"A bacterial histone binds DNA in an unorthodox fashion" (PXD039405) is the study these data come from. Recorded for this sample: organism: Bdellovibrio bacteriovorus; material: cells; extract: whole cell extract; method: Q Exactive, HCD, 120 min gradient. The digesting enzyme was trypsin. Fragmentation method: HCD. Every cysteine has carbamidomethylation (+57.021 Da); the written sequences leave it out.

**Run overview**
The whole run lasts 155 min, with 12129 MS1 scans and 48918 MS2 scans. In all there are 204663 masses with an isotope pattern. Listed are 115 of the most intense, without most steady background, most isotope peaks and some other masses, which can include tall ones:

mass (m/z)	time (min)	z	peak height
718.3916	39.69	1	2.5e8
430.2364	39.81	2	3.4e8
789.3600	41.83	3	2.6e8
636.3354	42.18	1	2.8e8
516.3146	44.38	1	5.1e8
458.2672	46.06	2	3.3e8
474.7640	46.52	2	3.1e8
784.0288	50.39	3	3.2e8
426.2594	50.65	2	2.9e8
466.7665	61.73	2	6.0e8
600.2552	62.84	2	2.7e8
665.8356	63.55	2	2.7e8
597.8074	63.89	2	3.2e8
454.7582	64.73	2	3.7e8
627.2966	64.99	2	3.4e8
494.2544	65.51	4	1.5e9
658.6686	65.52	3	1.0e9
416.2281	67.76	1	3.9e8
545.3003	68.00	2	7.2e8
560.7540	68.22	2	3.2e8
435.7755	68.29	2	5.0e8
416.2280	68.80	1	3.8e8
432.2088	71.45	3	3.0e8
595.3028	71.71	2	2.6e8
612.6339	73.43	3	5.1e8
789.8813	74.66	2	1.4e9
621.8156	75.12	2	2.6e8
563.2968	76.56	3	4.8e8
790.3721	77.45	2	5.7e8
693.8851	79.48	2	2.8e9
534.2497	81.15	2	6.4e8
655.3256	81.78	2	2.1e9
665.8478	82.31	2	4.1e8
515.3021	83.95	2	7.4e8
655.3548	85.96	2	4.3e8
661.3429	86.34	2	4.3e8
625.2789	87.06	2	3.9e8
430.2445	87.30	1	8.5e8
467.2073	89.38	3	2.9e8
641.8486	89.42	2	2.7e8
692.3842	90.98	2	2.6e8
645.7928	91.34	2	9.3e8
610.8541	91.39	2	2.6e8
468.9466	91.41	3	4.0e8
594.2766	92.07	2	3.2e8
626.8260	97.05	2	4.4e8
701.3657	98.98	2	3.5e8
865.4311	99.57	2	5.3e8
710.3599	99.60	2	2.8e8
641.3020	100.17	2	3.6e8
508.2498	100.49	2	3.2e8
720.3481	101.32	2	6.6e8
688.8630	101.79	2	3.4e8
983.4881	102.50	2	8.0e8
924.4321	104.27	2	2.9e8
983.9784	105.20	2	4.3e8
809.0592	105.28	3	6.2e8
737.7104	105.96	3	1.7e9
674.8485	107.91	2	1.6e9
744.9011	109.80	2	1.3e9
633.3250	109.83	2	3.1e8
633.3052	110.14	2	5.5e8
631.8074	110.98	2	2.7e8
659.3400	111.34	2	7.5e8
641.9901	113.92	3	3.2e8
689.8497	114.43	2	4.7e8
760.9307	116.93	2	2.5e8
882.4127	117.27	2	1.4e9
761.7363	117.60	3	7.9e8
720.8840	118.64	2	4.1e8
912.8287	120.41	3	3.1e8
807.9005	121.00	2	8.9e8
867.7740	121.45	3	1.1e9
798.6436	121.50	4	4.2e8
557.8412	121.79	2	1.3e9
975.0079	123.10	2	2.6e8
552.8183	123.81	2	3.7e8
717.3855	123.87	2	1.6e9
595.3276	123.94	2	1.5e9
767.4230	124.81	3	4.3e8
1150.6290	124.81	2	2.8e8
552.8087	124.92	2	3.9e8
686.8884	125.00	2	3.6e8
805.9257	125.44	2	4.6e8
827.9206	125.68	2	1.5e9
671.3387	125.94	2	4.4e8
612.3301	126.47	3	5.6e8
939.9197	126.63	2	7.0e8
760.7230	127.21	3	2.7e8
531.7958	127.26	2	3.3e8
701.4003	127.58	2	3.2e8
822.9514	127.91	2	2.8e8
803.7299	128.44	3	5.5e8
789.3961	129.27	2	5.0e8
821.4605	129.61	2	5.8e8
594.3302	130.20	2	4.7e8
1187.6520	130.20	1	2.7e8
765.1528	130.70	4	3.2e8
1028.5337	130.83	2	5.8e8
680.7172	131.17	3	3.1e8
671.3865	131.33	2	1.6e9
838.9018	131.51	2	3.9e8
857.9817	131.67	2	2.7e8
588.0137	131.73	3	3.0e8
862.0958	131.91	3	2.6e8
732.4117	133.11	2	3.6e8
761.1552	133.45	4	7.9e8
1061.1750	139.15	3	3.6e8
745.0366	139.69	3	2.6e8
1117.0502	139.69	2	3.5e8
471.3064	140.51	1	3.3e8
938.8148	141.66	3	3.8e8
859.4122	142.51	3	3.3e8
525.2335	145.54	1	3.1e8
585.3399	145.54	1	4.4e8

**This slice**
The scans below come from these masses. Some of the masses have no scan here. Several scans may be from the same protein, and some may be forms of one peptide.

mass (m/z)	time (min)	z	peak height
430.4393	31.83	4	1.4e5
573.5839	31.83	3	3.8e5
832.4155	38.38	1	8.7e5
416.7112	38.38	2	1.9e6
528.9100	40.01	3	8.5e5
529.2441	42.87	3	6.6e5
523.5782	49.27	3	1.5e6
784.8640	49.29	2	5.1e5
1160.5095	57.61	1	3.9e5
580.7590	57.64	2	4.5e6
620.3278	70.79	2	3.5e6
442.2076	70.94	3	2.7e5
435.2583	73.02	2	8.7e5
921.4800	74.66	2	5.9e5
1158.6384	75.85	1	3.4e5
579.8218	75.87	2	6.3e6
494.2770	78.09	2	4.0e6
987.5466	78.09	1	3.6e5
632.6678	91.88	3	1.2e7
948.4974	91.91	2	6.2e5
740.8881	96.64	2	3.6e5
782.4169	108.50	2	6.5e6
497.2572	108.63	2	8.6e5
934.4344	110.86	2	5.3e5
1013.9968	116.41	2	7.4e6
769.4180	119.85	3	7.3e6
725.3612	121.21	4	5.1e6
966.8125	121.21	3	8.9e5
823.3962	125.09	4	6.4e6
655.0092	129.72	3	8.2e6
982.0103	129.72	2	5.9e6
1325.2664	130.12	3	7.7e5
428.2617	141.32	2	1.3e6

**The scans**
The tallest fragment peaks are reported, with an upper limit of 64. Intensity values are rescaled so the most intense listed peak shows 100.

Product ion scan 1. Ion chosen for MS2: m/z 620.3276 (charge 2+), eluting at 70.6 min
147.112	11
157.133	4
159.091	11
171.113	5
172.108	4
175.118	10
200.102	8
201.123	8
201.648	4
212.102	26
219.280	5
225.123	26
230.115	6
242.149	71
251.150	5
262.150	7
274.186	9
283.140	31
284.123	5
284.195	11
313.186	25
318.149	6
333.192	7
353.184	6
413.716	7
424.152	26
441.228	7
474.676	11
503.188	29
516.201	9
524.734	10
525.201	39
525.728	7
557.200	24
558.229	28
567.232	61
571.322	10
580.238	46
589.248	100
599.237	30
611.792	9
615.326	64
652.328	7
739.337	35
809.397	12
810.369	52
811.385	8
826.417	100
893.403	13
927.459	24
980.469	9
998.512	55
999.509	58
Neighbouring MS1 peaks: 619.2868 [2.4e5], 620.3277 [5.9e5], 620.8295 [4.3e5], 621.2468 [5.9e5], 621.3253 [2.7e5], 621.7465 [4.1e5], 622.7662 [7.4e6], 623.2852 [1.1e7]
Candidate: IQATPNPNAWK, probability 99%
Ion assignments:
147.112	11	y1
157.133	4	unassigned
159.091	11	imm(W)
171.113	5	unassigned
172.108	4	unassigned
175.118	10	unassigned
200.102	8	unassigned
201.123	8	unassigned
201.648	4	unassigned
212.102	26	unassigned
219.280	5	unassigned
225.123	26	b2-NH3
230.115	6	unassigned
242.149	71	b2
251.150	5	unassigned
262.150	7	unassigned
274.186	9	unassigned
283.140	31	internal-PNA
284.123	5	unassigned
284.195	11	unassigned
313.186	25	b3
318.149	6	unassigned
333.192	7	y2
353.184	6	unassigned
413.716	7	y7++
424.152	26	unassigned
441.228	7	unassigned
474.676	11	unassigned
503.188	29	unassigned
516.201	9	unassigned
524.734	10	unassigned
525.201	39	unassigned
525.728	7	unassigned
557.200	24	unassigned
558.229	28	unassigned
567.232	61	unassigned
571.322	10	unassigned
580.238	46	unassigned
589.248	100	unassigned
599.237	30	unassigned
611.792	9	unassigned
615.326	64	y5
652.328	7	unassigned
739.337	35	unassigned
809.397	12	y7-NH3
810.369	52	unassigned
811.385	8	unassigned
826.417	100	y7
893.403	13	unassigned
927.459	24	y8
980.469	9	unassigned
998.512	55	y9
999.509	58	y9 13C

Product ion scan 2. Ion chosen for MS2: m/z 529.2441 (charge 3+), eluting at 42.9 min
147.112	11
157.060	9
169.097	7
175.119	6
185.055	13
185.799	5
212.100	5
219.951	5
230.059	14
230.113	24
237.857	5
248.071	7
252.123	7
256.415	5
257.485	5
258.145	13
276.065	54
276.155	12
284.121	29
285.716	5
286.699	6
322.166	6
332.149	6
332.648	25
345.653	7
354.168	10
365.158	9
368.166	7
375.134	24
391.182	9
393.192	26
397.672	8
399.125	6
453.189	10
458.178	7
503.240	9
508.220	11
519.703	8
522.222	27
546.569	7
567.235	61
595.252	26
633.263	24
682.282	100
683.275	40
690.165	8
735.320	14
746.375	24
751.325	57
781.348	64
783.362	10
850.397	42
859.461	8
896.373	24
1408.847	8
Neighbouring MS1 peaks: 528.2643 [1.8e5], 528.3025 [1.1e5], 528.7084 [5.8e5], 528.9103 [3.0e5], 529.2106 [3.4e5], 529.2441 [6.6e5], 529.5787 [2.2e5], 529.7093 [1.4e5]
Candidate: M[Oxidation]PAHNPAVTQMDEK selected as M+1, probability 98%
Ion assignments:
147.112	11	y1
157.060	9	unassigned
169.097	7	unassigned
175.119	6	unassigned
185.055	13	unassigned
185.799	5	unassigned
212.100	5	unassigned
219.951	5	unassigned
230.059	14	unassigned
230.113	24	unassigned
237.857	5	unassigned
248.071	7	unassigned
252.123	7	unassigned
256.415	5	unassigned
257.485	5	unassigned
258.145	13	y2-H2O
276.065	54	unassigned
276.155	12	y2
284.121	29	b5++
285.716	5	unassigned
286.699	6	unassigned
322.166	6	unassigned
332.149	6	unassigned
332.648	25	b6++
345.653	7	unassigned
354.168	10	unassigned
365.158	9	unassigned
368.166	7	b7++
375.134	24	internal-QMD
391.182	9	y3
393.192	26	unassigned
397.672	8	unassigned
399.125	6	unassigned
453.189	10	b4
458.178	7	unassigned
503.240	9	unassigned
508.220	11	unassigned
519.703	8	unassigned
522.222	27	y4
546.569	7	unassigned
567.235	61	b5
595.252	26	unassigned
633.263	24	y5-NH3
682.282	100	unassigned
683.275	40	unassigned
690.165	8	unassigned
735.320	14	b7
746.375	24	unassigned
751.325	57	y6
781.348	64	unassigned
783.362	10	unassigned
850.397	42	y7
859.461	8	unassigned
896.373	24	unassigned
1408.847	8	unassigned

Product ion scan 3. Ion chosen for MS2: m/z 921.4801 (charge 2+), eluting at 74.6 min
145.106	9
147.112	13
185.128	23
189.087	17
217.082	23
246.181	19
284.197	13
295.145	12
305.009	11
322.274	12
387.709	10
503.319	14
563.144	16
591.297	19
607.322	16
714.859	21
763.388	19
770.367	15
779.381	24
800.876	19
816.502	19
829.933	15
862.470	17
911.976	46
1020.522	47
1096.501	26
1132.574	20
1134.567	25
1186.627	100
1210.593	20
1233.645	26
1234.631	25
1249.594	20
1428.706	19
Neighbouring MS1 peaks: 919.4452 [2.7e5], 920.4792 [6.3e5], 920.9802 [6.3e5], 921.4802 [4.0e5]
Candidate: IAVEGHTDSDAIQSGLVK selected as M+2, probability 90%
Ion assignments:
145.106	9	unassigned
147.112	13	y1
185.128	23	b2
189.087	17	unassigned
217.082	23	unassigned
246.181	19	y2
284.197	13	b3
295.145	12	unassigned
305.009	11	unassigned
322.274	12	unassigned
387.709	10	unassigned
503.319	14	y5
563.144	16	unassigned
591.297	19	unassigned
607.322	16	b6
714.859	21	unassigned
763.388	19	unassigned
770.367	15	y15-NH3++
779.381	24	unassigned
800.876	19	unassigned
816.502	19	unassigned
829.933	15	unassigned
862.470	17	unassigned
911.976	46	parent-NH3++
1020.522	47	unassigned
1096.501	26	b11
1132.574	20	y11
1134.567	25	unassigned
1186.627	100	unassigned
1210.593	20	unassigned
1233.645	26	y12
1234.631	25	unassigned
1249.594	20	unassigned
1428.706	19	unassigned

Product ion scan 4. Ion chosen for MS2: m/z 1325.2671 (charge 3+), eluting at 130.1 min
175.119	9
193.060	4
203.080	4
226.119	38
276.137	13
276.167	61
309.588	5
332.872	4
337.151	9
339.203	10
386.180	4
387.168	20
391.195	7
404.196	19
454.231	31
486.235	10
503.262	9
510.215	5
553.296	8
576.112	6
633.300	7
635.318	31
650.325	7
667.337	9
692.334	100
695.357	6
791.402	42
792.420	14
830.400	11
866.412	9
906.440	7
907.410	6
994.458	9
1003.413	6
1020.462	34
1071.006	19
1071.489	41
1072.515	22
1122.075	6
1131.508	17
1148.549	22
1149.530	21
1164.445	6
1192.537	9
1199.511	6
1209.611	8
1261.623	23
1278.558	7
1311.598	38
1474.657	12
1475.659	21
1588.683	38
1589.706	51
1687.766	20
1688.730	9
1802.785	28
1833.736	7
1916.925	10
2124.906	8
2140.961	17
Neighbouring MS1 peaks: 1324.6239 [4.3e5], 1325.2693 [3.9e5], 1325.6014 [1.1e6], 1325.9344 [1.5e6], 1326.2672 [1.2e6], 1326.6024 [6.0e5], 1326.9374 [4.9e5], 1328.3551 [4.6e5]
Candidate: QFQVFSEQNTSSYSAEPQLDVNYYQNDVGPFDTR, probability 99%
Ion assignments:
175.119	9	y1
193.060	4	unassigned
203.080	4	unassigned
226.119	38	internal-PQ
276.137	13	b2
276.167	61	y2
309.588	5	unassigned
332.872	4	unassigned
337.151	9	unassigned
339.203	10	internal-PQL
386.180	4	b3-H2O
387.168	20	b3-NH3
391.195	7	y3
404.196	19	b3
454.231	31	internal-PQLD
486.235	10	b4-NH3
503.262	9	b4
510.215	5	unassigned
553.296	8	internal-PQLDV
576.112	6	unassigned
633.300	7	b5-NH3
635.318	31	y5
650.325	7	b5
667.337	9	internal-PQLDVN
692.334	100	y6
695.357	6	unassigned
791.402	42	y7
792.420	14	unassigned
830.400	11	unassigned
866.412	9	b7
906.440	7	y8
907.410	6	unassigned
994.458	9	b8
1003.413	6	unassigned
1020.462	34	y9
1071.006	19	y18++
1071.489	41	unassigned
1072.515	22	unassigned
1122.075	6	unassigned
1131.508	17	y10-NH3
1148.549	22	y10
1149.530	21	unassigned
1164.445	6	unassigned
1192.537	9	b10-NH3
1199.511	6	unassigned
1209.611	8	unassigned
1261.623	23	unassigned
1278.558	7	b11-H2O
1311.598	38	y11
1474.657	12	y12
1475.659	21	unassigned
1588.683	38	y13
1589.706	51	unassigned
1687.766	20	y14
1688.730	9	unassigned
1802.785	28	y15
1833.736	7	unassigned
1916.925	10	unassigned
2124.906	8	unassigned
2140.961	17	y18

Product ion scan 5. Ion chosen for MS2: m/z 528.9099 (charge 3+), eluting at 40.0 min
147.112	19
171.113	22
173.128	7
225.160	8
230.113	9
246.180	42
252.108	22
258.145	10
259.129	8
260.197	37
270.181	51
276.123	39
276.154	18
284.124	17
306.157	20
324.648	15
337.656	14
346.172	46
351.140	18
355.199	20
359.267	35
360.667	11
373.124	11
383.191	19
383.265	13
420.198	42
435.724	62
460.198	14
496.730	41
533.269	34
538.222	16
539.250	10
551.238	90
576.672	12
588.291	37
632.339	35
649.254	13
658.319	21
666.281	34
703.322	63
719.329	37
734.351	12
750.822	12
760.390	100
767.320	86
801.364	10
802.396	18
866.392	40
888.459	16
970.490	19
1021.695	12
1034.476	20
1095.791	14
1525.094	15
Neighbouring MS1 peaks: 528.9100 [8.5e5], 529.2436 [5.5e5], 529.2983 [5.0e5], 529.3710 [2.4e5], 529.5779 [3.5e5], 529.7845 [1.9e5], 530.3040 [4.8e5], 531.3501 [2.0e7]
Candidate: MPAHNPAVTQM[Oxidation]DEK, probability 99%
Ion assignments:
147.112	19	y1
171.113	22	unassigned
173.128	7	unassigned
225.160	8	unassigned
230.113	9	unassigned
246.180	42	unassigned
252.108	22	unassigned
258.145	10	y2-H2O
259.129	8	y2-NH3
260.197	37	unassigned
270.181	51	unassigned
276.123	39	b5++
276.154	18	y2
284.124	17	unassigned
306.157	20	internal-PAH
324.648	15	b6++
337.656	14	unassigned
346.172	46	unassigned
351.140	18	unassigned
355.199	20	unassigned
359.267	35	unassigned
360.667	11	unassigned
373.124	11	unassigned
383.191	19	unassigned
383.265	13	unassigned
420.198	42	internal-PAHN
435.724	62	unassigned
460.198	14	unassigned
496.730	41	unassigned
533.269	34	unassigned
538.222	16	y4
539.250	10	unassigned
551.238	90	b5
576.672	12	unassigned
588.291	37	internal-PAHNPA
632.339	35	unassigned
649.254	13	y5-NH3
658.319	21	unassigned
666.281	34	y5
703.322	63	y6-CH4SO
719.329	37	b7
734.351	12	unassigned
750.822	12	unassigned
760.390	100	unassigned
767.320	86	y6
801.364	10	b8-NH3
802.396	18	y7-CH4SO
866.392	40	y7
888.459	16	unassigned
970.490	19	unassigned
1021.695	12	unassigned
1034.476	20	y9
1095.791	14	unassigned
1525.094	15	unassigned

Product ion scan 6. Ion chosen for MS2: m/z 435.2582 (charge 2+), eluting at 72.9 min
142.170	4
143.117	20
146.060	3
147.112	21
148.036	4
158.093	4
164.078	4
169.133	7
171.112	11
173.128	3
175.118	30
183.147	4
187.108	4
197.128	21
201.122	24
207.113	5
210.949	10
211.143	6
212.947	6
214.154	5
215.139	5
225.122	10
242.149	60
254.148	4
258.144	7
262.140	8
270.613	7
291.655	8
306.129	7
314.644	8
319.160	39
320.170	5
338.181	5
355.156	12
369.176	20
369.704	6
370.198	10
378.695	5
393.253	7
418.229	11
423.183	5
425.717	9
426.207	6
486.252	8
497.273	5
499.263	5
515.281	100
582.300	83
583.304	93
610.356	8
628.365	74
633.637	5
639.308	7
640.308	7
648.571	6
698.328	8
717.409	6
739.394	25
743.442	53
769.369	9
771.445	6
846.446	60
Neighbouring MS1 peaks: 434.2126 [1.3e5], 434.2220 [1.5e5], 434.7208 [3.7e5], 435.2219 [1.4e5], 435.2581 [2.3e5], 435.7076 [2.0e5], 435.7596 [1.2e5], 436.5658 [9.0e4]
Candidate: LQLPVGDK, probability 99%
Ion assignments:
142.170	4	unassigned
143.117	20	unassigned
146.060	3	unassigned
147.112	21	y1
148.036	4	unassigned
158.093	4	unassigned
164.078	4	unassigned
169.133	7	unassigned
171.112	11	unassigned
173.128	3	unassigned
175.118	30	unassigned
183.147	4	unassigned
187.108	4	unassigned
197.128	21	unassigned
201.122	24	unassigned
207.113	5	unassigned
210.949	10	unassigned
211.143	6	unassigned
212.947	6	unassigned
214.154	5	a2
215.139	5	unassigned
225.122	10	b2-NH3
242.149	60	b2
254.148	4	internal-PVG
258.144	7	y5++
262.140	8	y2
270.613	7	unassigned
291.655	8	unassigned
306.129	7	unassigned
314.644	8	unassigned
319.160	39	y3
320.170	5	unassigned
338.181	5	unassigned
355.156	12	unassigned
369.176	20	internal-PVGD
369.704	6	unassigned
370.198	10	y7-NH3++
378.695	5	unassigned
393.253	7	unassigned
418.229	11	y4
423.183	5	unassigned
425.717	9	unassigned
426.207	6	unassigned
486.252	8	unassigned
497.273	5	y5-H2O
499.263	5	unassigned
515.281	100	y5
582.300	83	unassigned
583.304	93	unassigned
610.356	8	y6-H2O
628.365	74	y6
633.637	5	unassigned
639.308	7	unassigned
640.308	7	unassigned
648.571	6	unassigned
698.328	8	unassigned
717.409	6	unassigned
739.394	25	y7-NH3
743.442	53	unassigned
769.369	9	unassigned
771.445	6	unassigned
846.446	60	unassigned

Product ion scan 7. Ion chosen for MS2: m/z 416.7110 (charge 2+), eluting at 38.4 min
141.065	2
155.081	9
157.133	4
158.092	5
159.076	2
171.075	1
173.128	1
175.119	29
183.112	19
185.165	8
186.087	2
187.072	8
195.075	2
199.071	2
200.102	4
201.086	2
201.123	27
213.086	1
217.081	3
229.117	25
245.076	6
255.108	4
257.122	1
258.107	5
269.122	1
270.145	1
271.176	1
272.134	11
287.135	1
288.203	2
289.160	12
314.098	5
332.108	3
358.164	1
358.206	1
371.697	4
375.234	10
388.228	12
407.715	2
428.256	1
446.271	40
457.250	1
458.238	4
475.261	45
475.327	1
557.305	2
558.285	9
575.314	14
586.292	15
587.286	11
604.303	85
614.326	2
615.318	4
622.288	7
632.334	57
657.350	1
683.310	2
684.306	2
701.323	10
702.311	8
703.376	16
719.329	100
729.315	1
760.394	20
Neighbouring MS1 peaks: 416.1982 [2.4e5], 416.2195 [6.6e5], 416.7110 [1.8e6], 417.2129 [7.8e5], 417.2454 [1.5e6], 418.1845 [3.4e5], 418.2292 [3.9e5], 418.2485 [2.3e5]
Candidate: LDESVNR, probability 99%
Ion assignments:
141.065	2	unassigned
155.081	9	unassigned
157.133	4	unassigned
158.092	5	y1-NH3
159.076	2	unassigned
171.075	1	unassigned
173.128	1	unassigned
175.119	29	y1
183.112	19	unassigned
185.165	8	unassigned
186.087	2	unassigned
187.072	8	unassigned
195.075	2	unassigned
199.071	2	internal-ES-H2O
200.102	4	unassigned
201.086	2	unassigned
201.123	27	a2
213.086	1	unassigned
217.081	3	internal-ES
229.117	25	b2
245.076	6	internal-DE
255.108	4	unassigned
257.122	1	unassigned
258.107	5	unassigned
269.122	1	unassigned
270.145	1	unassigned
271.176	1	unassigned
272.134	11	y2-NH3
287.135	1	unassigned
288.203	2	unassigned
289.160	12	y2
314.098	5	internal-DES-H2O
332.108	3	internal-DES
358.164	1	b3
358.206	1	unassigned
371.697	4	unassigned
375.234	10	unassigned
388.228	12	y3
407.715	2	unassigned
428.256	1	unassigned
446.271	40	unassigned
457.250	1	y4-H2O
458.238	4	y4-NH3
475.261	45	y4
475.327	1	unassigned
557.305	2	unassigned
558.285	9	unassigned
575.314	14	unassigned
586.292	15	y5-H2O
587.286	11	unassigned
604.303	85	y5
614.326	2	unassigned
615.318	4	unassigned
622.288	7	unassigned
632.334	57	unassigned
657.350	1	unassigned
683.310	2	unassigned
684.306	2	unassigned
701.323	10	y6-H2O
702.311	8	y6-NH3
703.376	16	unassigned
719.329	100	y6
729.315	1	unassigned
760.394	20	unassigned

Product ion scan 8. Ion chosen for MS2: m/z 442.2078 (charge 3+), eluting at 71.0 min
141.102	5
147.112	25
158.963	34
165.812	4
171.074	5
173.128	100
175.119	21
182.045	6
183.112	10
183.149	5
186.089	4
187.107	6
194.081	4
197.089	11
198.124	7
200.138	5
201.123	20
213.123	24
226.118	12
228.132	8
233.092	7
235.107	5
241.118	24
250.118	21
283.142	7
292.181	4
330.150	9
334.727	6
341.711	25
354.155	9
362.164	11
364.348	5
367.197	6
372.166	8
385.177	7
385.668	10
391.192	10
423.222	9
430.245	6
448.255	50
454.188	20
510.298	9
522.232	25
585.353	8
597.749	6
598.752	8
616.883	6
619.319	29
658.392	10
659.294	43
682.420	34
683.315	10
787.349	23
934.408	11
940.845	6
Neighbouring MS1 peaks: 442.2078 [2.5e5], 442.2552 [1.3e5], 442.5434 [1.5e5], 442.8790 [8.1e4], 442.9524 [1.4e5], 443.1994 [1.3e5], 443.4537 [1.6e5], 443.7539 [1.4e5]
Candidate: LNYFQHMTDR, probability 99%
Ion assignments:
141.102	5	unassigned
147.112	25	unassigned
158.963	34	unassigned
165.812	4	unassigned
171.074	5	unassigned
173.128	100	unassigned
175.119	21	y1
182.045	6	unassigned
183.112	10	unassigned
183.149	5	unassigned
186.089	4	unassigned
187.107	6	unassigned
194.081	4	unassigned
197.089	11	unassigned
198.124	7	unassigned
200.138	5	a2
201.123	20	unassigned
213.123	24	unassigned
226.118	12	unassigned
228.132	8	b2
233.092	7	unassigned
235.107	5	unassigned
241.118	24	unassigned
250.118	21	unassigned
283.142	7	unassigned
292.181	4	unassigned
330.150	9	y5++
334.727	6	unassigned
341.711	25	unassigned
354.155	9	unassigned
362.164	11	unassigned
364.348	5	unassigned
367.197	6	unassigned
372.166	8	unassigned
385.177	7	y6-H2O++
385.668	10	y6-NH3++
391.192	10	b3
423.222	9	unassigned
430.245	6	unassigned
448.255	50	unassigned
454.188	20	unassigned
510.298	9	unassigned
522.232	25	y4
585.353	8	unassigned
597.749	6	y9-NH3++
598.752	8	unassigned
616.883	6	unassigned
619.319	29	unassigned
658.392	10	unassigned
659.294	43	y5
682.420	34	unassigned
683.315	10	unassigned
787.349	23	y6
934.408	11	b7
940.845	6	unassigned

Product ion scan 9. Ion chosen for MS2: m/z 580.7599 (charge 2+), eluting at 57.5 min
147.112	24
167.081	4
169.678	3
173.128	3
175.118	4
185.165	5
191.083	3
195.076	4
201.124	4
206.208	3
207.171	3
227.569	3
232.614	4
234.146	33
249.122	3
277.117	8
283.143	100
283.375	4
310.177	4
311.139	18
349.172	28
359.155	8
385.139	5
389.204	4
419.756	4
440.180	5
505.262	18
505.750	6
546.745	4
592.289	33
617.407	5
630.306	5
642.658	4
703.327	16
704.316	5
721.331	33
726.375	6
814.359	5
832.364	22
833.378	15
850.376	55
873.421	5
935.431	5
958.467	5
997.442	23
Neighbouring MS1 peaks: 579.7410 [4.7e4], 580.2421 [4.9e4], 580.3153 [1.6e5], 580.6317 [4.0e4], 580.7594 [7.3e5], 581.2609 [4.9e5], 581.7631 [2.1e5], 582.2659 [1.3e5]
Candidate: YFEESGVDSK, probability 99%
Ion assignments:
147.112	24	y1
167.081	4	unassigned
169.678	3	unassigned
173.128	3	unassigned
175.118	4	unassigned
185.165	5	unassigned
191.083	3	unassigned
195.076	4	unassigned
201.124	4	unassigned
206.208	3	unassigned
207.171	3	unassigned
227.569	3	unassigned
232.614	4	unassigned
234.146	33	y2
249.122	3	internal-FE-CO
277.117	8	internal-FE
283.143	100	a2
283.375	4	unassigned
310.177	4	unassigned
311.139	18	b2
349.172	28	y3
359.155	8	internal-SGVD
385.139	5	unassigned
389.204	4	unassigned
419.756	4	unassigned
440.180	5	b3
505.262	18	y5
505.750	6	unassigned
546.745	4	unassigned
592.289	33	y6
617.407	5	unassigned
630.306	5	unassigned
642.658	4	unassigned
703.327	16	y7-H2O
704.316	5	y7-NH3
721.331	33	y7
726.375	6	unassigned
814.359	5	unassigned
832.364	22	y8-H2O
833.378	15	unassigned
850.376	55	y8
873.421	5	unassigned
935.431	5	unassigned
958.467	5	unassigned
997.442	23	y9

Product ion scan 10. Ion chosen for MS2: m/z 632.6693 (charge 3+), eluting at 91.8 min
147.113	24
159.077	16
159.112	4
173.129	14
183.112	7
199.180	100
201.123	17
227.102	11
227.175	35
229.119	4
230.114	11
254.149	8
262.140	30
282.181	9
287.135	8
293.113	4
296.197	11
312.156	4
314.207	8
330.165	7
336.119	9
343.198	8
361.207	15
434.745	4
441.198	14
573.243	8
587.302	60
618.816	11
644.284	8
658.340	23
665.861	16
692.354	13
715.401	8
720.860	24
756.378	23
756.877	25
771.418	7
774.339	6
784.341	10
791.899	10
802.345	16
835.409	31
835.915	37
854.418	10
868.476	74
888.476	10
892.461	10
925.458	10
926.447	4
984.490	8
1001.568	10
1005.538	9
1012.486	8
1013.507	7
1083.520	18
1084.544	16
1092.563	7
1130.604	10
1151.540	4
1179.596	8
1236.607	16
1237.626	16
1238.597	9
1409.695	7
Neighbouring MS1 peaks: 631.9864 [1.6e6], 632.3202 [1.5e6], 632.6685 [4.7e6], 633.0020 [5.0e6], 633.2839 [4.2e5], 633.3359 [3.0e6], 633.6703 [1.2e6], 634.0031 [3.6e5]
Candidate: LLSAAGFGSSHPLAPEVDK, probability 99%
Ion assignments:
147.113	24	y1
159.077	16	internal-SA
159.112	4	unassigned
173.129	14	internal-LS-CO
183.112	7	internal-LS-H2O
199.180	100	a2
201.123	17	internal-LS
227.102	11	internal-PE
227.175	35	b2
229.119	4	internal-EV
230.114	11	internal-SAA
254.149	8	unassigned
262.140	30	y2
282.181	9	internal-PLA
287.135	8	internal-SAAG
293.113	4	unassigned
296.197	11	b3-H2O
312.156	4	unassigned
314.207	8	b3
330.165	7	unassigned
336.119	9	unassigned
343.198	8	y3-H2O
361.207	15	y3
434.745	4	y8++
441.198	14	internal-PEVD
573.243	8	unassigned
587.302	60	y5
618.816	11	y12++
644.284	8	unassigned
658.340	23	y6
665.861	16	unassigned
692.354	13	y13++
715.401	8	unassigned
720.860	24	y14++
756.378	23	y15++
756.877	25	y15++ 13C
771.418	7	y7
774.339	6	unassigned
784.341	10	unassigned
791.899	10	y16++
802.345	16	unassigned
835.409	31	y17++
835.915	37	y17++ 13C
854.418	10	unassigned
868.476	74	y8
888.476	10	unassigned
892.461	10	unassigned
925.458	10	unassigned
926.447	4	unassigned
984.490	8	unassigned
1001.568	10	unassigned
1005.538	9	y9
1012.486	8	unassigned
1013.507	7	unassigned
1083.520	18	unassigned
1084.544	16	unassigned
1092.563	7	y10
1130.604	10	unassigned
1151.540	4	unassigned
1179.596	8	y11
1236.607	16	y12
1237.626	16	unassigned
1238.597	9	unassigned
1409.695	7	unassigned

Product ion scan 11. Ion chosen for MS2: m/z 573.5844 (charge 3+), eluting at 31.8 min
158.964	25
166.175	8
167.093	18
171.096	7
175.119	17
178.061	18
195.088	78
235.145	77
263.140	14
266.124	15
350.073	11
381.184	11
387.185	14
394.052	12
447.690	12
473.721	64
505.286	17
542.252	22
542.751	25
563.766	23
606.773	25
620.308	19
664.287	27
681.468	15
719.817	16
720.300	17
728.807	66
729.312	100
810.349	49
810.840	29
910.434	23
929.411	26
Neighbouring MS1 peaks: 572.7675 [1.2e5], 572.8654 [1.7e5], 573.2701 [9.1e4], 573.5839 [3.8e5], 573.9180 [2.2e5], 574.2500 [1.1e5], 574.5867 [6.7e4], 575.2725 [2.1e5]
Candidate: VYEDEHPNDDSSRR, probability 99%
Ion assignments:
158.964	25	unassigned
166.175	8	unassigned
167.093	18	unassigned
171.096	7	unassigned
175.119	17	y1
178.061	18	unassigned
195.088	78	unassigned
235.145	77	a2
263.140	14	b2
266.124	15	unassigned
350.073	11	unassigned
381.184	11	unassigned
387.185	14	unassigned
394.052	12	unassigned
447.690	12	unassigned
473.721	64	y8++
505.286	17	y4
542.252	22	y9++
542.751	25	y9++ 13C
563.766	23	unassigned
606.773	25	y10++
620.308	19	y5
664.287	27	y11++
681.468	15	unassigned
719.817	16	unassigned
720.300	17	y12-NH3++
728.807	66	y12++
729.312	100	y12++ 13C
810.349	49	unassigned
810.840	29	unassigned
910.434	23	unassigned
929.411	26	y8-NH3

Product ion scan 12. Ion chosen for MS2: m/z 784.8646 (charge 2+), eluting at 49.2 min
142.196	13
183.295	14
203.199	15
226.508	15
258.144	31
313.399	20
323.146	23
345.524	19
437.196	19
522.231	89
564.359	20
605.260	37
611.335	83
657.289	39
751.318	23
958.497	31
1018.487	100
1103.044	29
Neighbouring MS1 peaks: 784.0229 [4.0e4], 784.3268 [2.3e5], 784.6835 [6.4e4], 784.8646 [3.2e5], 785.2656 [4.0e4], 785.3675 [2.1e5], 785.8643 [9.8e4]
Compared with scan 5, this peptide measures about 15.99 Da lighter. Moved by the same mass: scan 5's y4 to 522.231, y6 to 751.318, y9 to 1018.487.
Candidate: MPAHNPAVTQMDEK, probability 90%
Ion assignments:
142.196	13	unassigned
183.295	14	unassigned
203.199	15	unassigned
226.508	15	unassigned
258.144	31	y2-H2O
313.399	20	unassigned
323.146	23	internal-AHN
345.524	19	unassigned
437.196	19	b4
522.231	89	y4
564.359	20	unassigned
605.260	37	unassigned
611.335	83	unassigned
657.289	39	unassigned
751.318	23	y6
958.497	31	unassigned
1018.487	100	y9
1103.044	29	unassigned

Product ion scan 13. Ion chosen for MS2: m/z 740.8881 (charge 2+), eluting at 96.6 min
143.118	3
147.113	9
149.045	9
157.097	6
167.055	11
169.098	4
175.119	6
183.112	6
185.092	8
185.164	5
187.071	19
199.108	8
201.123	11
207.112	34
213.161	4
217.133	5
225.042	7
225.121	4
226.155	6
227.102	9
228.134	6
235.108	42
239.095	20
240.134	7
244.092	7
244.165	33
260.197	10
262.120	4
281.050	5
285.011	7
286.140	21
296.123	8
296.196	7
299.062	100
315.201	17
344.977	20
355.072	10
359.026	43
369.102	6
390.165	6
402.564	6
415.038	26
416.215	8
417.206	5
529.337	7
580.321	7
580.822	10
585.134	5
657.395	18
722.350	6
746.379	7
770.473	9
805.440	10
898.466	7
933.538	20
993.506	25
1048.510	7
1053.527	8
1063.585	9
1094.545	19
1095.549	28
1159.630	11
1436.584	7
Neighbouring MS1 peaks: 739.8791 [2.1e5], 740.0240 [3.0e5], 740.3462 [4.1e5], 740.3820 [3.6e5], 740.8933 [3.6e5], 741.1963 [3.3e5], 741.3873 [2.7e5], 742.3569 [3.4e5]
Candidate: YASPEYIQATLPK, probability 99%
Ion assignments:
143.118	3	unassigned
147.113	9	y1
149.045	9	unassigned
157.097	6	unassigned
167.055	11	unassigned
169.098	4	unassigned
175.119	6	unassigned
183.112	6	unassigned
185.092	8	unassigned
185.164	5	unassigned
187.071	19	unassigned
199.108	8	unassigned
201.123	11	unassigned
207.112	34	a2
213.161	4	unassigned
217.133	5	unassigned
225.042	7	unassigned
225.121	4	unassigned
226.155	6	y2-H2O
227.102	9	unassigned
228.134	6	unassigned
235.108	42	b2
239.095	20	unassigned
240.134	7	unassigned
244.092	7	unassigned
244.165	33	y2
260.197	10	unassigned
262.120	4	unassigned
281.050	5	unassigned
285.011	7	unassigned
286.140	21	unassigned
296.123	8	unassigned
296.196	7	unassigned
299.062	100	unassigned
315.201	17	unassigned
344.977	20	unassigned
355.072	10	unassigned
359.026	43	unassigned
369.102	6	unassigned
390.165	6	internal-PEY
402.564	6	unassigned
415.038	26	unassigned
416.215	8	unassigned
417.206	5	unassigned
529.337	7	y5
580.321	7	y10++
580.822	10	y10++ 13C
585.134	5	unassigned
657.395	18	y6
722.350	6	unassigned
746.379	7	unassigned
770.473	9	y7
805.440	10	unassigned
898.466	7	unassigned
933.538	20	y8
993.506	25	unassigned
1048.510	7	unassigned
1053.527	8	unassigned
1063.585	9	unassigned
1094.545	19	unassigned
1095.549	28	unassigned
1159.630	11	y10
1436.584	7	unassigned

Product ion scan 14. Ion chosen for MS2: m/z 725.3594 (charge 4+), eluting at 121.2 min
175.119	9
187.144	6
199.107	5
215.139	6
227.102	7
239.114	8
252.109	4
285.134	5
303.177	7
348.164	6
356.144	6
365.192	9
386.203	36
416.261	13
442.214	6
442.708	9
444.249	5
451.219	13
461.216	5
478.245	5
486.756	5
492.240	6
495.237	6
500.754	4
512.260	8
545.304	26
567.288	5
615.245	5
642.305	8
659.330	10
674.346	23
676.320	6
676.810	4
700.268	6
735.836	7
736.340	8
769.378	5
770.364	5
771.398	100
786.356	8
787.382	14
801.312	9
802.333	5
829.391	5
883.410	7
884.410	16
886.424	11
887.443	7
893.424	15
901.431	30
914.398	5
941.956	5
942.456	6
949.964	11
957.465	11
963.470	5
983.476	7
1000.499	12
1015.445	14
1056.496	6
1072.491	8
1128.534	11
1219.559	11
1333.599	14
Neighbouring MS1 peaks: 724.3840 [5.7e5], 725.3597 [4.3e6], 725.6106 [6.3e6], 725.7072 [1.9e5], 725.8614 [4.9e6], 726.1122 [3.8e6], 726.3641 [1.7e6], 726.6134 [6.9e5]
Candidate: QVHFFQNVITITHNFDADPEEIQR, probability 99%
Ion assignments:
175.119	9	y1
187.144	6	internal-IT-CO
199.107	5	internal-PE-CO
215.139	6	internal-IT
227.102	7	internal-PE
239.114	8	internal-TH
252.109	4	internal-HN
285.134	5	internal-HF
303.177	7	y2
348.164	6	b3-NH3
356.144	6	internal-PEE
365.192	9	b3
386.203	36	y6++
416.261	13	y3
442.214	6	b7-H2O++
442.708	9	b7-NH3++
444.249	5	unassigned
451.219	13	b7++
461.216	5	unassigned
478.245	5	unassigned
486.756	5	unassigned
492.240	6	b8-NH3++
495.237	6	b4-NH3
500.754	4	b8++
512.260	8	b4
545.304	26	y4
567.288	5	unassigned
615.245	5	unassigned
642.305	8	b5-NH3
659.330	10	b5
674.346	23	y5
676.320	6	unassigned
676.810	4	unassigned
700.268	6	unassigned
735.836	7	y12++
736.340	8	y12++ 13C
769.378	5	b6-H2O
770.364	5	b6-NH3
771.398	100	y6
786.356	8	y13++
787.382	14	b6
801.312	9	unassigned
802.333	5	unassigned
829.391	5	unassigned
883.410	7	unassigned
884.410	16	b7-NH3
886.424	11	y7
887.443	7	unassigned
893.424	15	y15++
901.431	30	b7
914.398	5	unassigned
941.956	5	unassigned
942.456	6	unassigned
949.964	11	y16++
957.465	11	y8
963.470	5	unassigned
983.476	7	b8-NH3
1000.499	12	b8
1015.445	14	unassigned
1056.496	6	unassigned
1072.491	8	y9
1128.534	11	unassigned
1219.559	11	y10
1333.599	14	y11

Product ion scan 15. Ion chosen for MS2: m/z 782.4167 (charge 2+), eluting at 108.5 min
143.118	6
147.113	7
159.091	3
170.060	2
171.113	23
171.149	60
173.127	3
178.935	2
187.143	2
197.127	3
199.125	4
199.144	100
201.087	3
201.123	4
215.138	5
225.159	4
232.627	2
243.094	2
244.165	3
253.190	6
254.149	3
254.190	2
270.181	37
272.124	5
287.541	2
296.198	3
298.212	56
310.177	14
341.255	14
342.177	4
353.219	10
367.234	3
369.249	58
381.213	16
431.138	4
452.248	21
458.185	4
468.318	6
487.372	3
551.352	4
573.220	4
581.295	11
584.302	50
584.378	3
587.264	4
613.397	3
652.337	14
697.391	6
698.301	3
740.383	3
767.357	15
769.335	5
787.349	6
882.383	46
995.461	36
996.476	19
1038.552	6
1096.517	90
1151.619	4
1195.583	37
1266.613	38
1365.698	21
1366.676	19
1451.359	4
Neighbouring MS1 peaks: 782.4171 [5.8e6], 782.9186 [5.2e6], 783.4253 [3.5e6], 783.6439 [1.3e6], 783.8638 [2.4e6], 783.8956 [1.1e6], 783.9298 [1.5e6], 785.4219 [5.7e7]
Candidate: VVVAVTLDDAEAAYK, probability 99%
Ion assignments:
143.118	6	internal-VA-CO
147.113	7	y1
159.091	3	unassigned
170.060	2	unassigned
171.113	23	internal-VA
171.149	60	a2
173.127	3	internal-VT-CO
178.935	2	unassigned
187.143	2	internal-TL-CO
197.127	3	internal-TL-H2O
199.125	4	unassigned
199.144	100	b2
201.087	3	internal-AE
201.123	4	internal-VT
215.138	5	internal-TL
225.159	4	unassigned
232.627	2	unassigned
243.094	2	unassigned
244.165	3	unassigned
253.190	6	unassigned
254.149	3	unassigned
254.190	2	unassigned
270.181	37	internal-VVA
272.124	5	internal-AEA
287.541	2	unassigned
296.198	3	unassigned
298.212	56	b3
310.177	14	y2
341.255	14	a4
342.177	4	unassigned
353.219	10	unassigned
367.234	3	unassigned
369.249	58	b4
381.213	16	y3
431.138	4	internal-DDAE
452.248	21	y4
458.185	4	unassigned
468.318	6	b5
487.372	3	unassigned
551.352	4	b6-H2O
573.220	4	unassigned
581.295	11	y5
584.302	50	unassigned
584.378	3	unassigned
587.264	4	unassigned
613.397	3	unassigned
652.337	14	y6
697.391	6	unassigned
698.301	3	unassigned
740.383	3	unassigned
767.357	15	y7
769.335	5	unassigned
787.349	6	unassigned
882.383	46	y8
995.461	36	y9
996.476	19	unassigned
1038.552	6	unassigned
1096.517	90	y10
1151.619	4	unassigned
1195.583	37	y11
1266.613	38	y12
1365.698	21	y13
1366.676	19	unassigned
1451.359	4	unassigned

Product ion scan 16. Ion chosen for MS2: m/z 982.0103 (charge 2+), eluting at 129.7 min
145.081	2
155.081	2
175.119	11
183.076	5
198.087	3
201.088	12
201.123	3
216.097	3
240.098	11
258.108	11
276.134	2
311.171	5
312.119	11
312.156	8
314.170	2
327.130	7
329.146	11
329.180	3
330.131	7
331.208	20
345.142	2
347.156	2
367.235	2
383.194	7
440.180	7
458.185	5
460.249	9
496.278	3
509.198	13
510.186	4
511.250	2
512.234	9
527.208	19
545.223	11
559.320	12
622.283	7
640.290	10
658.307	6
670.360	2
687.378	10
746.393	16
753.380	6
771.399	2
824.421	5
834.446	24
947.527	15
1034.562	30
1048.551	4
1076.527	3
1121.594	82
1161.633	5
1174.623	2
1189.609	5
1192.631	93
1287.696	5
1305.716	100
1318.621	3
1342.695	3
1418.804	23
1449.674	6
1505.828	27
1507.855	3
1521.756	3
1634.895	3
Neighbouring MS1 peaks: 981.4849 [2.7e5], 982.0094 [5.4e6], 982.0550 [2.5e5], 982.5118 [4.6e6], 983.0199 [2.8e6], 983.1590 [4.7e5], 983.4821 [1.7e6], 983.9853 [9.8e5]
Candidate: EAEQSILASSLFQVEGVR, probability 99%
Ion assignments:
145.081	2	unassigned
155.081	2	unassigned
175.119	11	y1
183.076	5	b2-H2O
198.087	3	internal-QS-H2O
201.088	12	b2
201.123	3	internal-SI
216.097	3	internal-QS
240.098	11	internal-EQ-H2O
258.108	11	internal-EQ
276.134	2	internal-FQ
311.171	5	internal-QSI-H2O
312.119	11	b3-H2O
312.156	8	unassigned
314.170	2	unassigned
327.130	7	internal-EQS-H2O
329.146	11	internal-AEQ
329.180	3	internal-QSI
330.131	7	b3
331.208	20	y3
345.142	2	internal-EQS
347.156	2	unassigned
367.235	2	unassigned
383.194	7	unassigned
440.180	7	b4-H2O
458.185	5	b4
460.249	9	y4
496.278	3	unassigned
509.198	13	unassigned
510.186	4	unassigned
511.250	2	unassigned
512.234	9	unassigned
527.208	19	b5-H2O
545.223	11	b5
559.320	12	y5
622.283	7	unassigned
640.290	10	b6-H2O
658.307	6	b6
670.360	2	unassigned
687.378	10	y6
746.393	16	unassigned
753.380	6	b7-H2O
771.399	2	unassigned
824.421	5	b8-H2O
834.446	24	y7
947.527	15	y8
1034.562	30	y9
1048.551	4	unassigned
1076.527	3	unassigned
1121.594	82	y10
1161.633	5	unassigned
1174.623	2	y11-H2O
1189.609	5	unassigned
1192.631	93	y11
1287.696	5	y12-H2O
1305.716	100	y12
1318.621	3	unassigned
1342.695	3	unassigned
1418.804	23	y13
1449.674	6	unassigned
1505.828	27	y14
1507.855	3	unassigned
1521.756	3	unassigned
1634.895	3	unassigned

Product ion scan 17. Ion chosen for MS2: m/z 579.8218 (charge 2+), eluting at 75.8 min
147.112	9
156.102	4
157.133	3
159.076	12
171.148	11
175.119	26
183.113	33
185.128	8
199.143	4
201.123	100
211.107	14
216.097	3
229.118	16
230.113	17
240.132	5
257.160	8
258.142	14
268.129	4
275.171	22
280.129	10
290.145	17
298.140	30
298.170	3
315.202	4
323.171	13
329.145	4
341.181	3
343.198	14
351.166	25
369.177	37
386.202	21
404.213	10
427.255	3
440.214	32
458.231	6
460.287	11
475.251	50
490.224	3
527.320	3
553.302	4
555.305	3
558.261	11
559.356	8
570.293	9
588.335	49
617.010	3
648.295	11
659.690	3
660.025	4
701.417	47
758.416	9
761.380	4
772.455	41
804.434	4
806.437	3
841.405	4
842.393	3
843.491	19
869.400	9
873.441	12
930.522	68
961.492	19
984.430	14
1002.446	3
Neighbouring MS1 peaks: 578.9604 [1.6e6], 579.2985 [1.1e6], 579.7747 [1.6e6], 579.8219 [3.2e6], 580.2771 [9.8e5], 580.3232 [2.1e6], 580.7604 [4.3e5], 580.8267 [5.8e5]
Candidate: EVSAALLAEQK, probability 99%
Ion assignments:
147.112	9	y1
156.102	4	unassigned
157.133	3	internal-AL-CO
159.076	12	internal-SA
171.148	11	unassigned
175.119	26	unassigned
183.113	33	unassigned
185.128	8	internal-AL
199.143	4	unassigned
201.123	100	a2
211.107	14	b2-H2O
216.097	3	unassigned
229.118	16	b2
230.113	17	internal-SAA
240.132	5	unassigned
257.160	8	y2-H2O
258.142	14	y2-NH3
268.129	4	unassigned
275.171	22	y2
280.129	10	unassigned
290.145	17	unassigned
298.140	30	b3-H2O
298.170	3	unassigned
315.202	4	unassigned
323.171	13	unassigned
329.145	4	internal-AEQ
341.181	3	unassigned
343.198	14	internal-SAAL
351.166	25	unassigned
369.177	37	b4-H2O
386.202	21	y3-H2O
404.213	10	y3
427.255	3	internal-LLAE
440.214	32	b5-H2O
458.231	6	unassigned
460.287	11	unassigned
475.251	50	y4
490.224	3	unassigned
527.320	3	unassigned
553.302	4	b6-H2O
555.305	3	unassigned
558.261	11	unassigned
559.356	8	unassigned
570.293	9	unassigned
588.335	49	y5
617.010	3	unassigned
648.295	11	unassigned
659.690	3	unassigned
660.025	4	unassigned
701.417	47	y6
758.416	9	unassigned
761.380	4	unassigned
772.455	41	y7
804.434	4	unassigned
806.437	3	unassigned
841.405	4	unassigned
842.393	3	unassigned
843.491	19	y8
869.400	9	unassigned
873.441	12	unassigned
930.522	68	y9
961.492	19	unassigned
984.430	14	unassigned
1002.446	3	unassigned

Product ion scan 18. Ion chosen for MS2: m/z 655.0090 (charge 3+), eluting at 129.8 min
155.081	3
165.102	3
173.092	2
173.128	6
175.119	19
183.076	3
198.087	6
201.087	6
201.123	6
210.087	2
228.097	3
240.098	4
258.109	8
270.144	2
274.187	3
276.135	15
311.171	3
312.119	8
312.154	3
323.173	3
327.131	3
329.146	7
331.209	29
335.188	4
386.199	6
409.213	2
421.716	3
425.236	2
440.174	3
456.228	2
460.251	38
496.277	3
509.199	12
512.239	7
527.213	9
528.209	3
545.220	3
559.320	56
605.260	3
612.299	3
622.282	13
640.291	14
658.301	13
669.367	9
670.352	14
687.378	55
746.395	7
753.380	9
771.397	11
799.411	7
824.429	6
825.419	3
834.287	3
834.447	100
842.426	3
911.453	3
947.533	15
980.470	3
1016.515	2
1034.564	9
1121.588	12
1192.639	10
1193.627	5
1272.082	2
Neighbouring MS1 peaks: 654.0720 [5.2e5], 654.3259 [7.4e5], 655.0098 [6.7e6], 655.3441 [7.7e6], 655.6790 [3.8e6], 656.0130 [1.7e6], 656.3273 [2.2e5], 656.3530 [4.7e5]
Same neutral mass as scan 16, in a different charge state and at about the same time. Recurring here: scan 16's y4, y5, y6, y7, y8, y9, y10 and y11.
Candidate: EAEQSILASSLFQVEGVR, probability 99%
Ion assignments:
155.081	3	unassigned
165.102	3	unassigned
173.092	2	a2
173.128	6	internal-SI-CO
175.119	19	y1
183.076	3	b2-H2O
198.087	6	unassigned
201.087	6	b2
201.123	6	internal-SI
210.087	2	unassigned
228.097	3	unassigned
240.098	4	internal-EQ-H2O
258.109	8	internal-EQ
270.144	2	unassigned
274.187	3	y2
276.135	15	internal-FQ
311.171	3	unassigned
312.119	8	b3-H2O
312.154	3	unassigned
323.173	3	unassigned
327.131	3	unassigned
329.146	7	internal-AEQ
331.209	29	y3
335.188	4	y6-H2O++
386.199	6	unassigned
409.213	2	y7-NH3++
421.716	3	unassigned
425.236	2	unassigned
440.174	3	b4-H2O
456.228	2	unassigned
460.251	38	y4
496.277	3	unassigned
509.199	12	unassigned
512.239	7	unassigned
527.213	9	b5-H2O
528.209	3	unassigned
545.220	3	b5
559.320	56	y5
605.260	3	unassigned
612.299	3	unassigned
622.282	13	unassigned
640.291	14	b6-H2O
658.301	13	b6
669.367	9	y6-H2O
670.352	14	y6-NH3
687.378	55	y6
746.395	7	unassigned
753.380	9	b7-H2O
771.397	11	unassigned
799.411	7	unassigned
824.429	6	unassigned
825.419	3	unassigned
834.287	3	unassigned
834.447	100	y7
842.426	3	b8
911.453	3	b9-H2O
947.533	15	y8
980.470	3	unassigned
1016.515	2	unassigned
1034.564	9	y9
1121.588	12	y10
1192.639	10	y11
1193.627	5	unassigned
1272.082	2	unassigned

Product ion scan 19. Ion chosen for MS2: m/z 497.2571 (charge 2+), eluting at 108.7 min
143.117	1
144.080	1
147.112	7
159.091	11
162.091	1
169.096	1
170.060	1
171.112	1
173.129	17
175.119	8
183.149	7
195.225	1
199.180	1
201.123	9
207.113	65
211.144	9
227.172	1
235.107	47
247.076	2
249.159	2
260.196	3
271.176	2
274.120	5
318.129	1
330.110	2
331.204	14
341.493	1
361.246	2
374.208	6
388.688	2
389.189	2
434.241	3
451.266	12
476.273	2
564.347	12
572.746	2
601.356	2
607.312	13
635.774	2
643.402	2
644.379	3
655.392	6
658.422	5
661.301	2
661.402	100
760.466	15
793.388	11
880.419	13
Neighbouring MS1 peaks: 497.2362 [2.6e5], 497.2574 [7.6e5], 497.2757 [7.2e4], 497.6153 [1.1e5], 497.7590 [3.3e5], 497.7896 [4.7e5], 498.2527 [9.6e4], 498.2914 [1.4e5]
Candidate: LSWMDTIK, probability 99%
Ion assignments:
143.117	1	unassigned
144.080	1	unassigned
147.112	7	y1
159.091	11	imm(W)
162.091	1	unassigned
169.096	1	unassigned
170.060	1	unassigned
171.112	1	unassigned
173.129	17	a2
175.119	8	unassigned
183.149	7	unassigned
195.225	1	unassigned
199.180	1	unassigned
201.123	9	b2
207.113	65	unassigned
211.144	9	unassigned
227.172	1	unassigned
235.107	47	unassigned
247.076	2	unassigned
249.159	2	unassigned
260.196	3	y2
271.176	2	unassigned
274.120	5	unassigned
318.129	1	unassigned
330.110	2	unassigned
331.204	14	unassigned
341.493	1	unassigned
361.246	2	y3
374.208	6	unassigned
388.688	2	y6-NH3++
389.189	2	unassigned
434.241	3	unassigned
451.266	12	unassigned
476.273	2	y4
564.347	12	unassigned
572.746	2	unassigned
601.356	2	unassigned
607.312	13	y5
635.774	2	unassigned
643.402	2	unassigned
644.379	3	unassigned
655.392	6	unassigned
658.422	5	unassigned
661.301	2	unassigned
661.402	100	unassigned
760.466	15	unassigned
793.388	11	y6
880.419	13	y7
Probably mixed in: SFVPLYIR [z=2] - 175.119 -> y1; 235.107 -> b2; 451.266 -> y3; 564.347 -> y4; 661.402 -> y5; 760.466 -> y6

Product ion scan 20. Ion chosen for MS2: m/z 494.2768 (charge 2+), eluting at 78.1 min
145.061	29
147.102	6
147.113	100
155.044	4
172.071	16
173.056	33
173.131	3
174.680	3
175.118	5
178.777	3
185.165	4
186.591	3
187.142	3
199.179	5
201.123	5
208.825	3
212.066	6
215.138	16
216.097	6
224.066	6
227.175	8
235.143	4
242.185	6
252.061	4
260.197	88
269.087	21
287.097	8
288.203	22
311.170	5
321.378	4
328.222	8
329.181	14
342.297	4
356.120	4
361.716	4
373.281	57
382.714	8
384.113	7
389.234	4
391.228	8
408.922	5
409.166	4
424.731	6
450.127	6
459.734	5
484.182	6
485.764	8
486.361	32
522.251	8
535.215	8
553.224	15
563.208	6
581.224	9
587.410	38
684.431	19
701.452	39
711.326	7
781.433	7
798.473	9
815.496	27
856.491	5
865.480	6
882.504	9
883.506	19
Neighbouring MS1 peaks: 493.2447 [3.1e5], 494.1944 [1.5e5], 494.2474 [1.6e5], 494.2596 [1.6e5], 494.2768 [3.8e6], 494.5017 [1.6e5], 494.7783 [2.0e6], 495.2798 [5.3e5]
Candidate: DGNNTLLLK, probability 99%
Ion assignments:
145.061	29	a2
147.102	6	unassigned
147.113	100	y1
155.044	4	b2-H2O
172.071	16	internal-GN
173.056	33	b2
173.131	3	unassigned
174.680	3	unassigned
175.118	5	unassigned
178.777	3	unassigned
185.165	4	unassigned
186.591	3	unassigned
187.142	3	internal-TL-CO
199.179	5	internal-LL-CO
201.123	5	unassigned
208.825	3	unassigned
212.066	6	unassigned
215.138	16	internal-TL
216.097	6	internal-NT
224.066	6	unassigned
227.175	8	internal-LL
235.143	4	unassigned
242.185	6	y2-H2O
252.061	4	unassigned
260.197	88	y2
269.087	21	b3-H2O
287.097	8	b3
288.203	22	unassigned
311.170	5	internal-NTL-H2O
321.378	4	unassigned
328.222	8	internal-TLL
329.181	14	internal-NTL
342.297	4	unassigned
356.120	4	unassigned
361.716	4	unassigned
373.281	57	y3
382.714	8	unassigned
384.113	7	b4-NH3
389.234	4	unassigned
391.228	8	unassigned
408.922	5	unassigned
409.166	4	unassigned
424.731	6	unassigned
450.127	6	unassigned
459.734	5	unassigned
484.182	6	b5-H2O
485.764	8	parent-NH3++
486.361	32	y4
522.251	8	unassigned
535.215	8	unassigned
553.224	15	unassigned
563.208	6	unassigned
581.224	9	unassigned
587.410	38	y5
684.431	19	y6-NH3
701.452	39	y6
711.326	7	b7-NH3
781.433	7	unassigned
798.473	9	y7-NH3
815.496	27	y7
856.491	5	unassigned
865.480	6	unassigned
882.504	9	unassigned
883.506	19	unassigned

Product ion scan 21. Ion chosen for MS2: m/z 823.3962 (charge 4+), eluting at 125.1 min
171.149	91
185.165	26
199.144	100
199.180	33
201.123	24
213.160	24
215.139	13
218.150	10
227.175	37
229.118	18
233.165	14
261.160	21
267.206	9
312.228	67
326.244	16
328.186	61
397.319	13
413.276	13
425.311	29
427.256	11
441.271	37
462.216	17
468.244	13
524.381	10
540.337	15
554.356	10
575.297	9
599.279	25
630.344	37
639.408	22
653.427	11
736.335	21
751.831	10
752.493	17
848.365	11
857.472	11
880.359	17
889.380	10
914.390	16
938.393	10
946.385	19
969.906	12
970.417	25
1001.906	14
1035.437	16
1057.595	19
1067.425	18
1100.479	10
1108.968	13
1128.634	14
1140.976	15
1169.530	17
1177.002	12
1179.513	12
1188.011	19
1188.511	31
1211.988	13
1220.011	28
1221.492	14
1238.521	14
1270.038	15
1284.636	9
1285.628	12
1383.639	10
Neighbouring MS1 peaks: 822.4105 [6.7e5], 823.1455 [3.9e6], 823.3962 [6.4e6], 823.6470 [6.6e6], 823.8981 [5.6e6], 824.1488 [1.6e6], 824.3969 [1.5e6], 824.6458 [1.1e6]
Candidate: no confident match

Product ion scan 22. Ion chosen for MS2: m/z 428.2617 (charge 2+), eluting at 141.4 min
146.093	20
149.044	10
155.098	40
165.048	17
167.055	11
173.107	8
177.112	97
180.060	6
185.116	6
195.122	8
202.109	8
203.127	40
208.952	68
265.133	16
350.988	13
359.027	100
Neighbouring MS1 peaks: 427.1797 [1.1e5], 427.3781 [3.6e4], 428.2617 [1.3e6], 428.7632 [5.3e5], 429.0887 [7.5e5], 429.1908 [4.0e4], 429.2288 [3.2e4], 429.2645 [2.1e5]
Candidate: not identified

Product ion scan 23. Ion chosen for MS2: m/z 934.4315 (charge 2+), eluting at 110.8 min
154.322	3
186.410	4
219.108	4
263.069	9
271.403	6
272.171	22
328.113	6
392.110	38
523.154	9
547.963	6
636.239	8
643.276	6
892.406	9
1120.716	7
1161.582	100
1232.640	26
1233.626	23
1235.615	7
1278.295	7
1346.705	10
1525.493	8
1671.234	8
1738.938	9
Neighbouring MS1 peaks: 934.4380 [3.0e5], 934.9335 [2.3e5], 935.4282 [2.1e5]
Candidate: DM[Oxidation]EMLAPGYTQTLEPR, probability 90%
Ion assignments:
154.322	3	unassigned
186.410	4	unassigned
219.108	4	unassigned
263.069	9	b2
271.403	6	unassigned
272.171	22	y2
328.113	6	b3-CH4SO
392.110	38	b3
523.154	9	b4
547.963	6	unassigned
636.239	8	b5
643.276	6	b6-CH4SO
892.406	9	unassigned
1120.716	7	unassigned
1161.582	100	y10
1232.640	26	y11
1233.626	23	unassigned
1235.615	7	unassigned
1278.295	7	unassigned
1346.705	10	unassigned
1525.493	8	unassigned
1671.234	8	unassigned
1738.938	9	unassigned

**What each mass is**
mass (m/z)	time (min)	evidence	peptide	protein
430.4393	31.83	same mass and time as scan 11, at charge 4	VYEDEHPNDDSSRR	lptD
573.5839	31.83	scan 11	VYEDEHPNDDSSRR	lptD
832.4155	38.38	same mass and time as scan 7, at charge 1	LDESVNR	lptD
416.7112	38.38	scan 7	LDESVNR	lptD
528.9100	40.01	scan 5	MPAHNPAVTQM[Oxidation]DEK	NifU
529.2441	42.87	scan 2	M[Oxidation]PAHNPAVTQMDEK selected as M+1	NifU
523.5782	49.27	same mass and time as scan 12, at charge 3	MPAHNPAVTQMDEK	NifU
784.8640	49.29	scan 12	MPAHNPAVTQMDEK	NifU
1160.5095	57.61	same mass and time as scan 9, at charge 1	YFEESGVDSK	motB
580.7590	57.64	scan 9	YFEESGVDSK	motB
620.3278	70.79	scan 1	IQATPNPNAWK	NifU
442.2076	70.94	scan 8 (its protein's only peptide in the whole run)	LNYFQHMTDR	Methyltransferase domain-containing protein (Q6MJG2) (rests on one peptide)
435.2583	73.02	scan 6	LQLPVGDK	lptD
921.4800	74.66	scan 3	IAVEGHTDSDAIQSGLVK selected as M+2	motB
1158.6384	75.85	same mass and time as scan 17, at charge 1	EVSAALLAEQK	motB
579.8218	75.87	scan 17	EVSAALLAEQK	motB
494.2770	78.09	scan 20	DGNNTLLLK	motB
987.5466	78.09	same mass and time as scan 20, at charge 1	DGNNTLLLK	motB
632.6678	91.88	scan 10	LLSAAGFGSSHPLAPEVDK	motB
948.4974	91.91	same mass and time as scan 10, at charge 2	LLSAAGFGSSHPLAPEVDK	motB
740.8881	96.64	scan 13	YASPEYIQATLPK	lptD
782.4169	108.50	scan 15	VVVAVTLDDAEAAYK	motB
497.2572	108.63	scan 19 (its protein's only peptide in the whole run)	LSWMDTIK	AmpG protein (Q6MQW9) (rests on one peptide)
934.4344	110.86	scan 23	DM[Oxidation]EMLAPGYTQTLEPR	lptD
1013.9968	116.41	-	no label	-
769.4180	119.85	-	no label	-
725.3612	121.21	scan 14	QVHFFQNVITITHNFDADPEEIQR	NifU
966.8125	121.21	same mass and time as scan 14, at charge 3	QVHFFQNVITITHNFDADPEEIQR	NifU
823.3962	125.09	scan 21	no label	-
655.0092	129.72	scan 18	EAEQSILASSLFQVEGVR	NifU
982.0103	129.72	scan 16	EAEQSILASSLFQVEGVR	NifU
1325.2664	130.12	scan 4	QFQVFSEQNTSSYSAEPQLDVNYYQNDVGPFDTR	lptD
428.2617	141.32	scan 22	no label	-

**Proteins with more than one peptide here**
- Scans 1, 2, 5, 12, 14, 16 and 18: 4 peptides of Putative nitrogen-fixing protein NifU (NifU, Q6MRA2). These scans cover residues 10-20, 40-81 and 91-104 of its 186 residues.
- Scans 3, 9, 10, 15, 17 and 20: 6 peptides of Flagellar motor protein MotB (motB, Q6MIX5). These scans cover residues 72-82, 101-109, 147-164, 180-208 and 223-237 of its 319 residues.
- Scans 4, 6, 7, 11, 13 and 23: 6 peptides of LPS-assembly protein LptD (lptD, Q8XA13, Escherichia coli). These scans cover residues 216-223, 297-310, 376-409, 474-480, 496-511 and 658-670 of its 784 residues.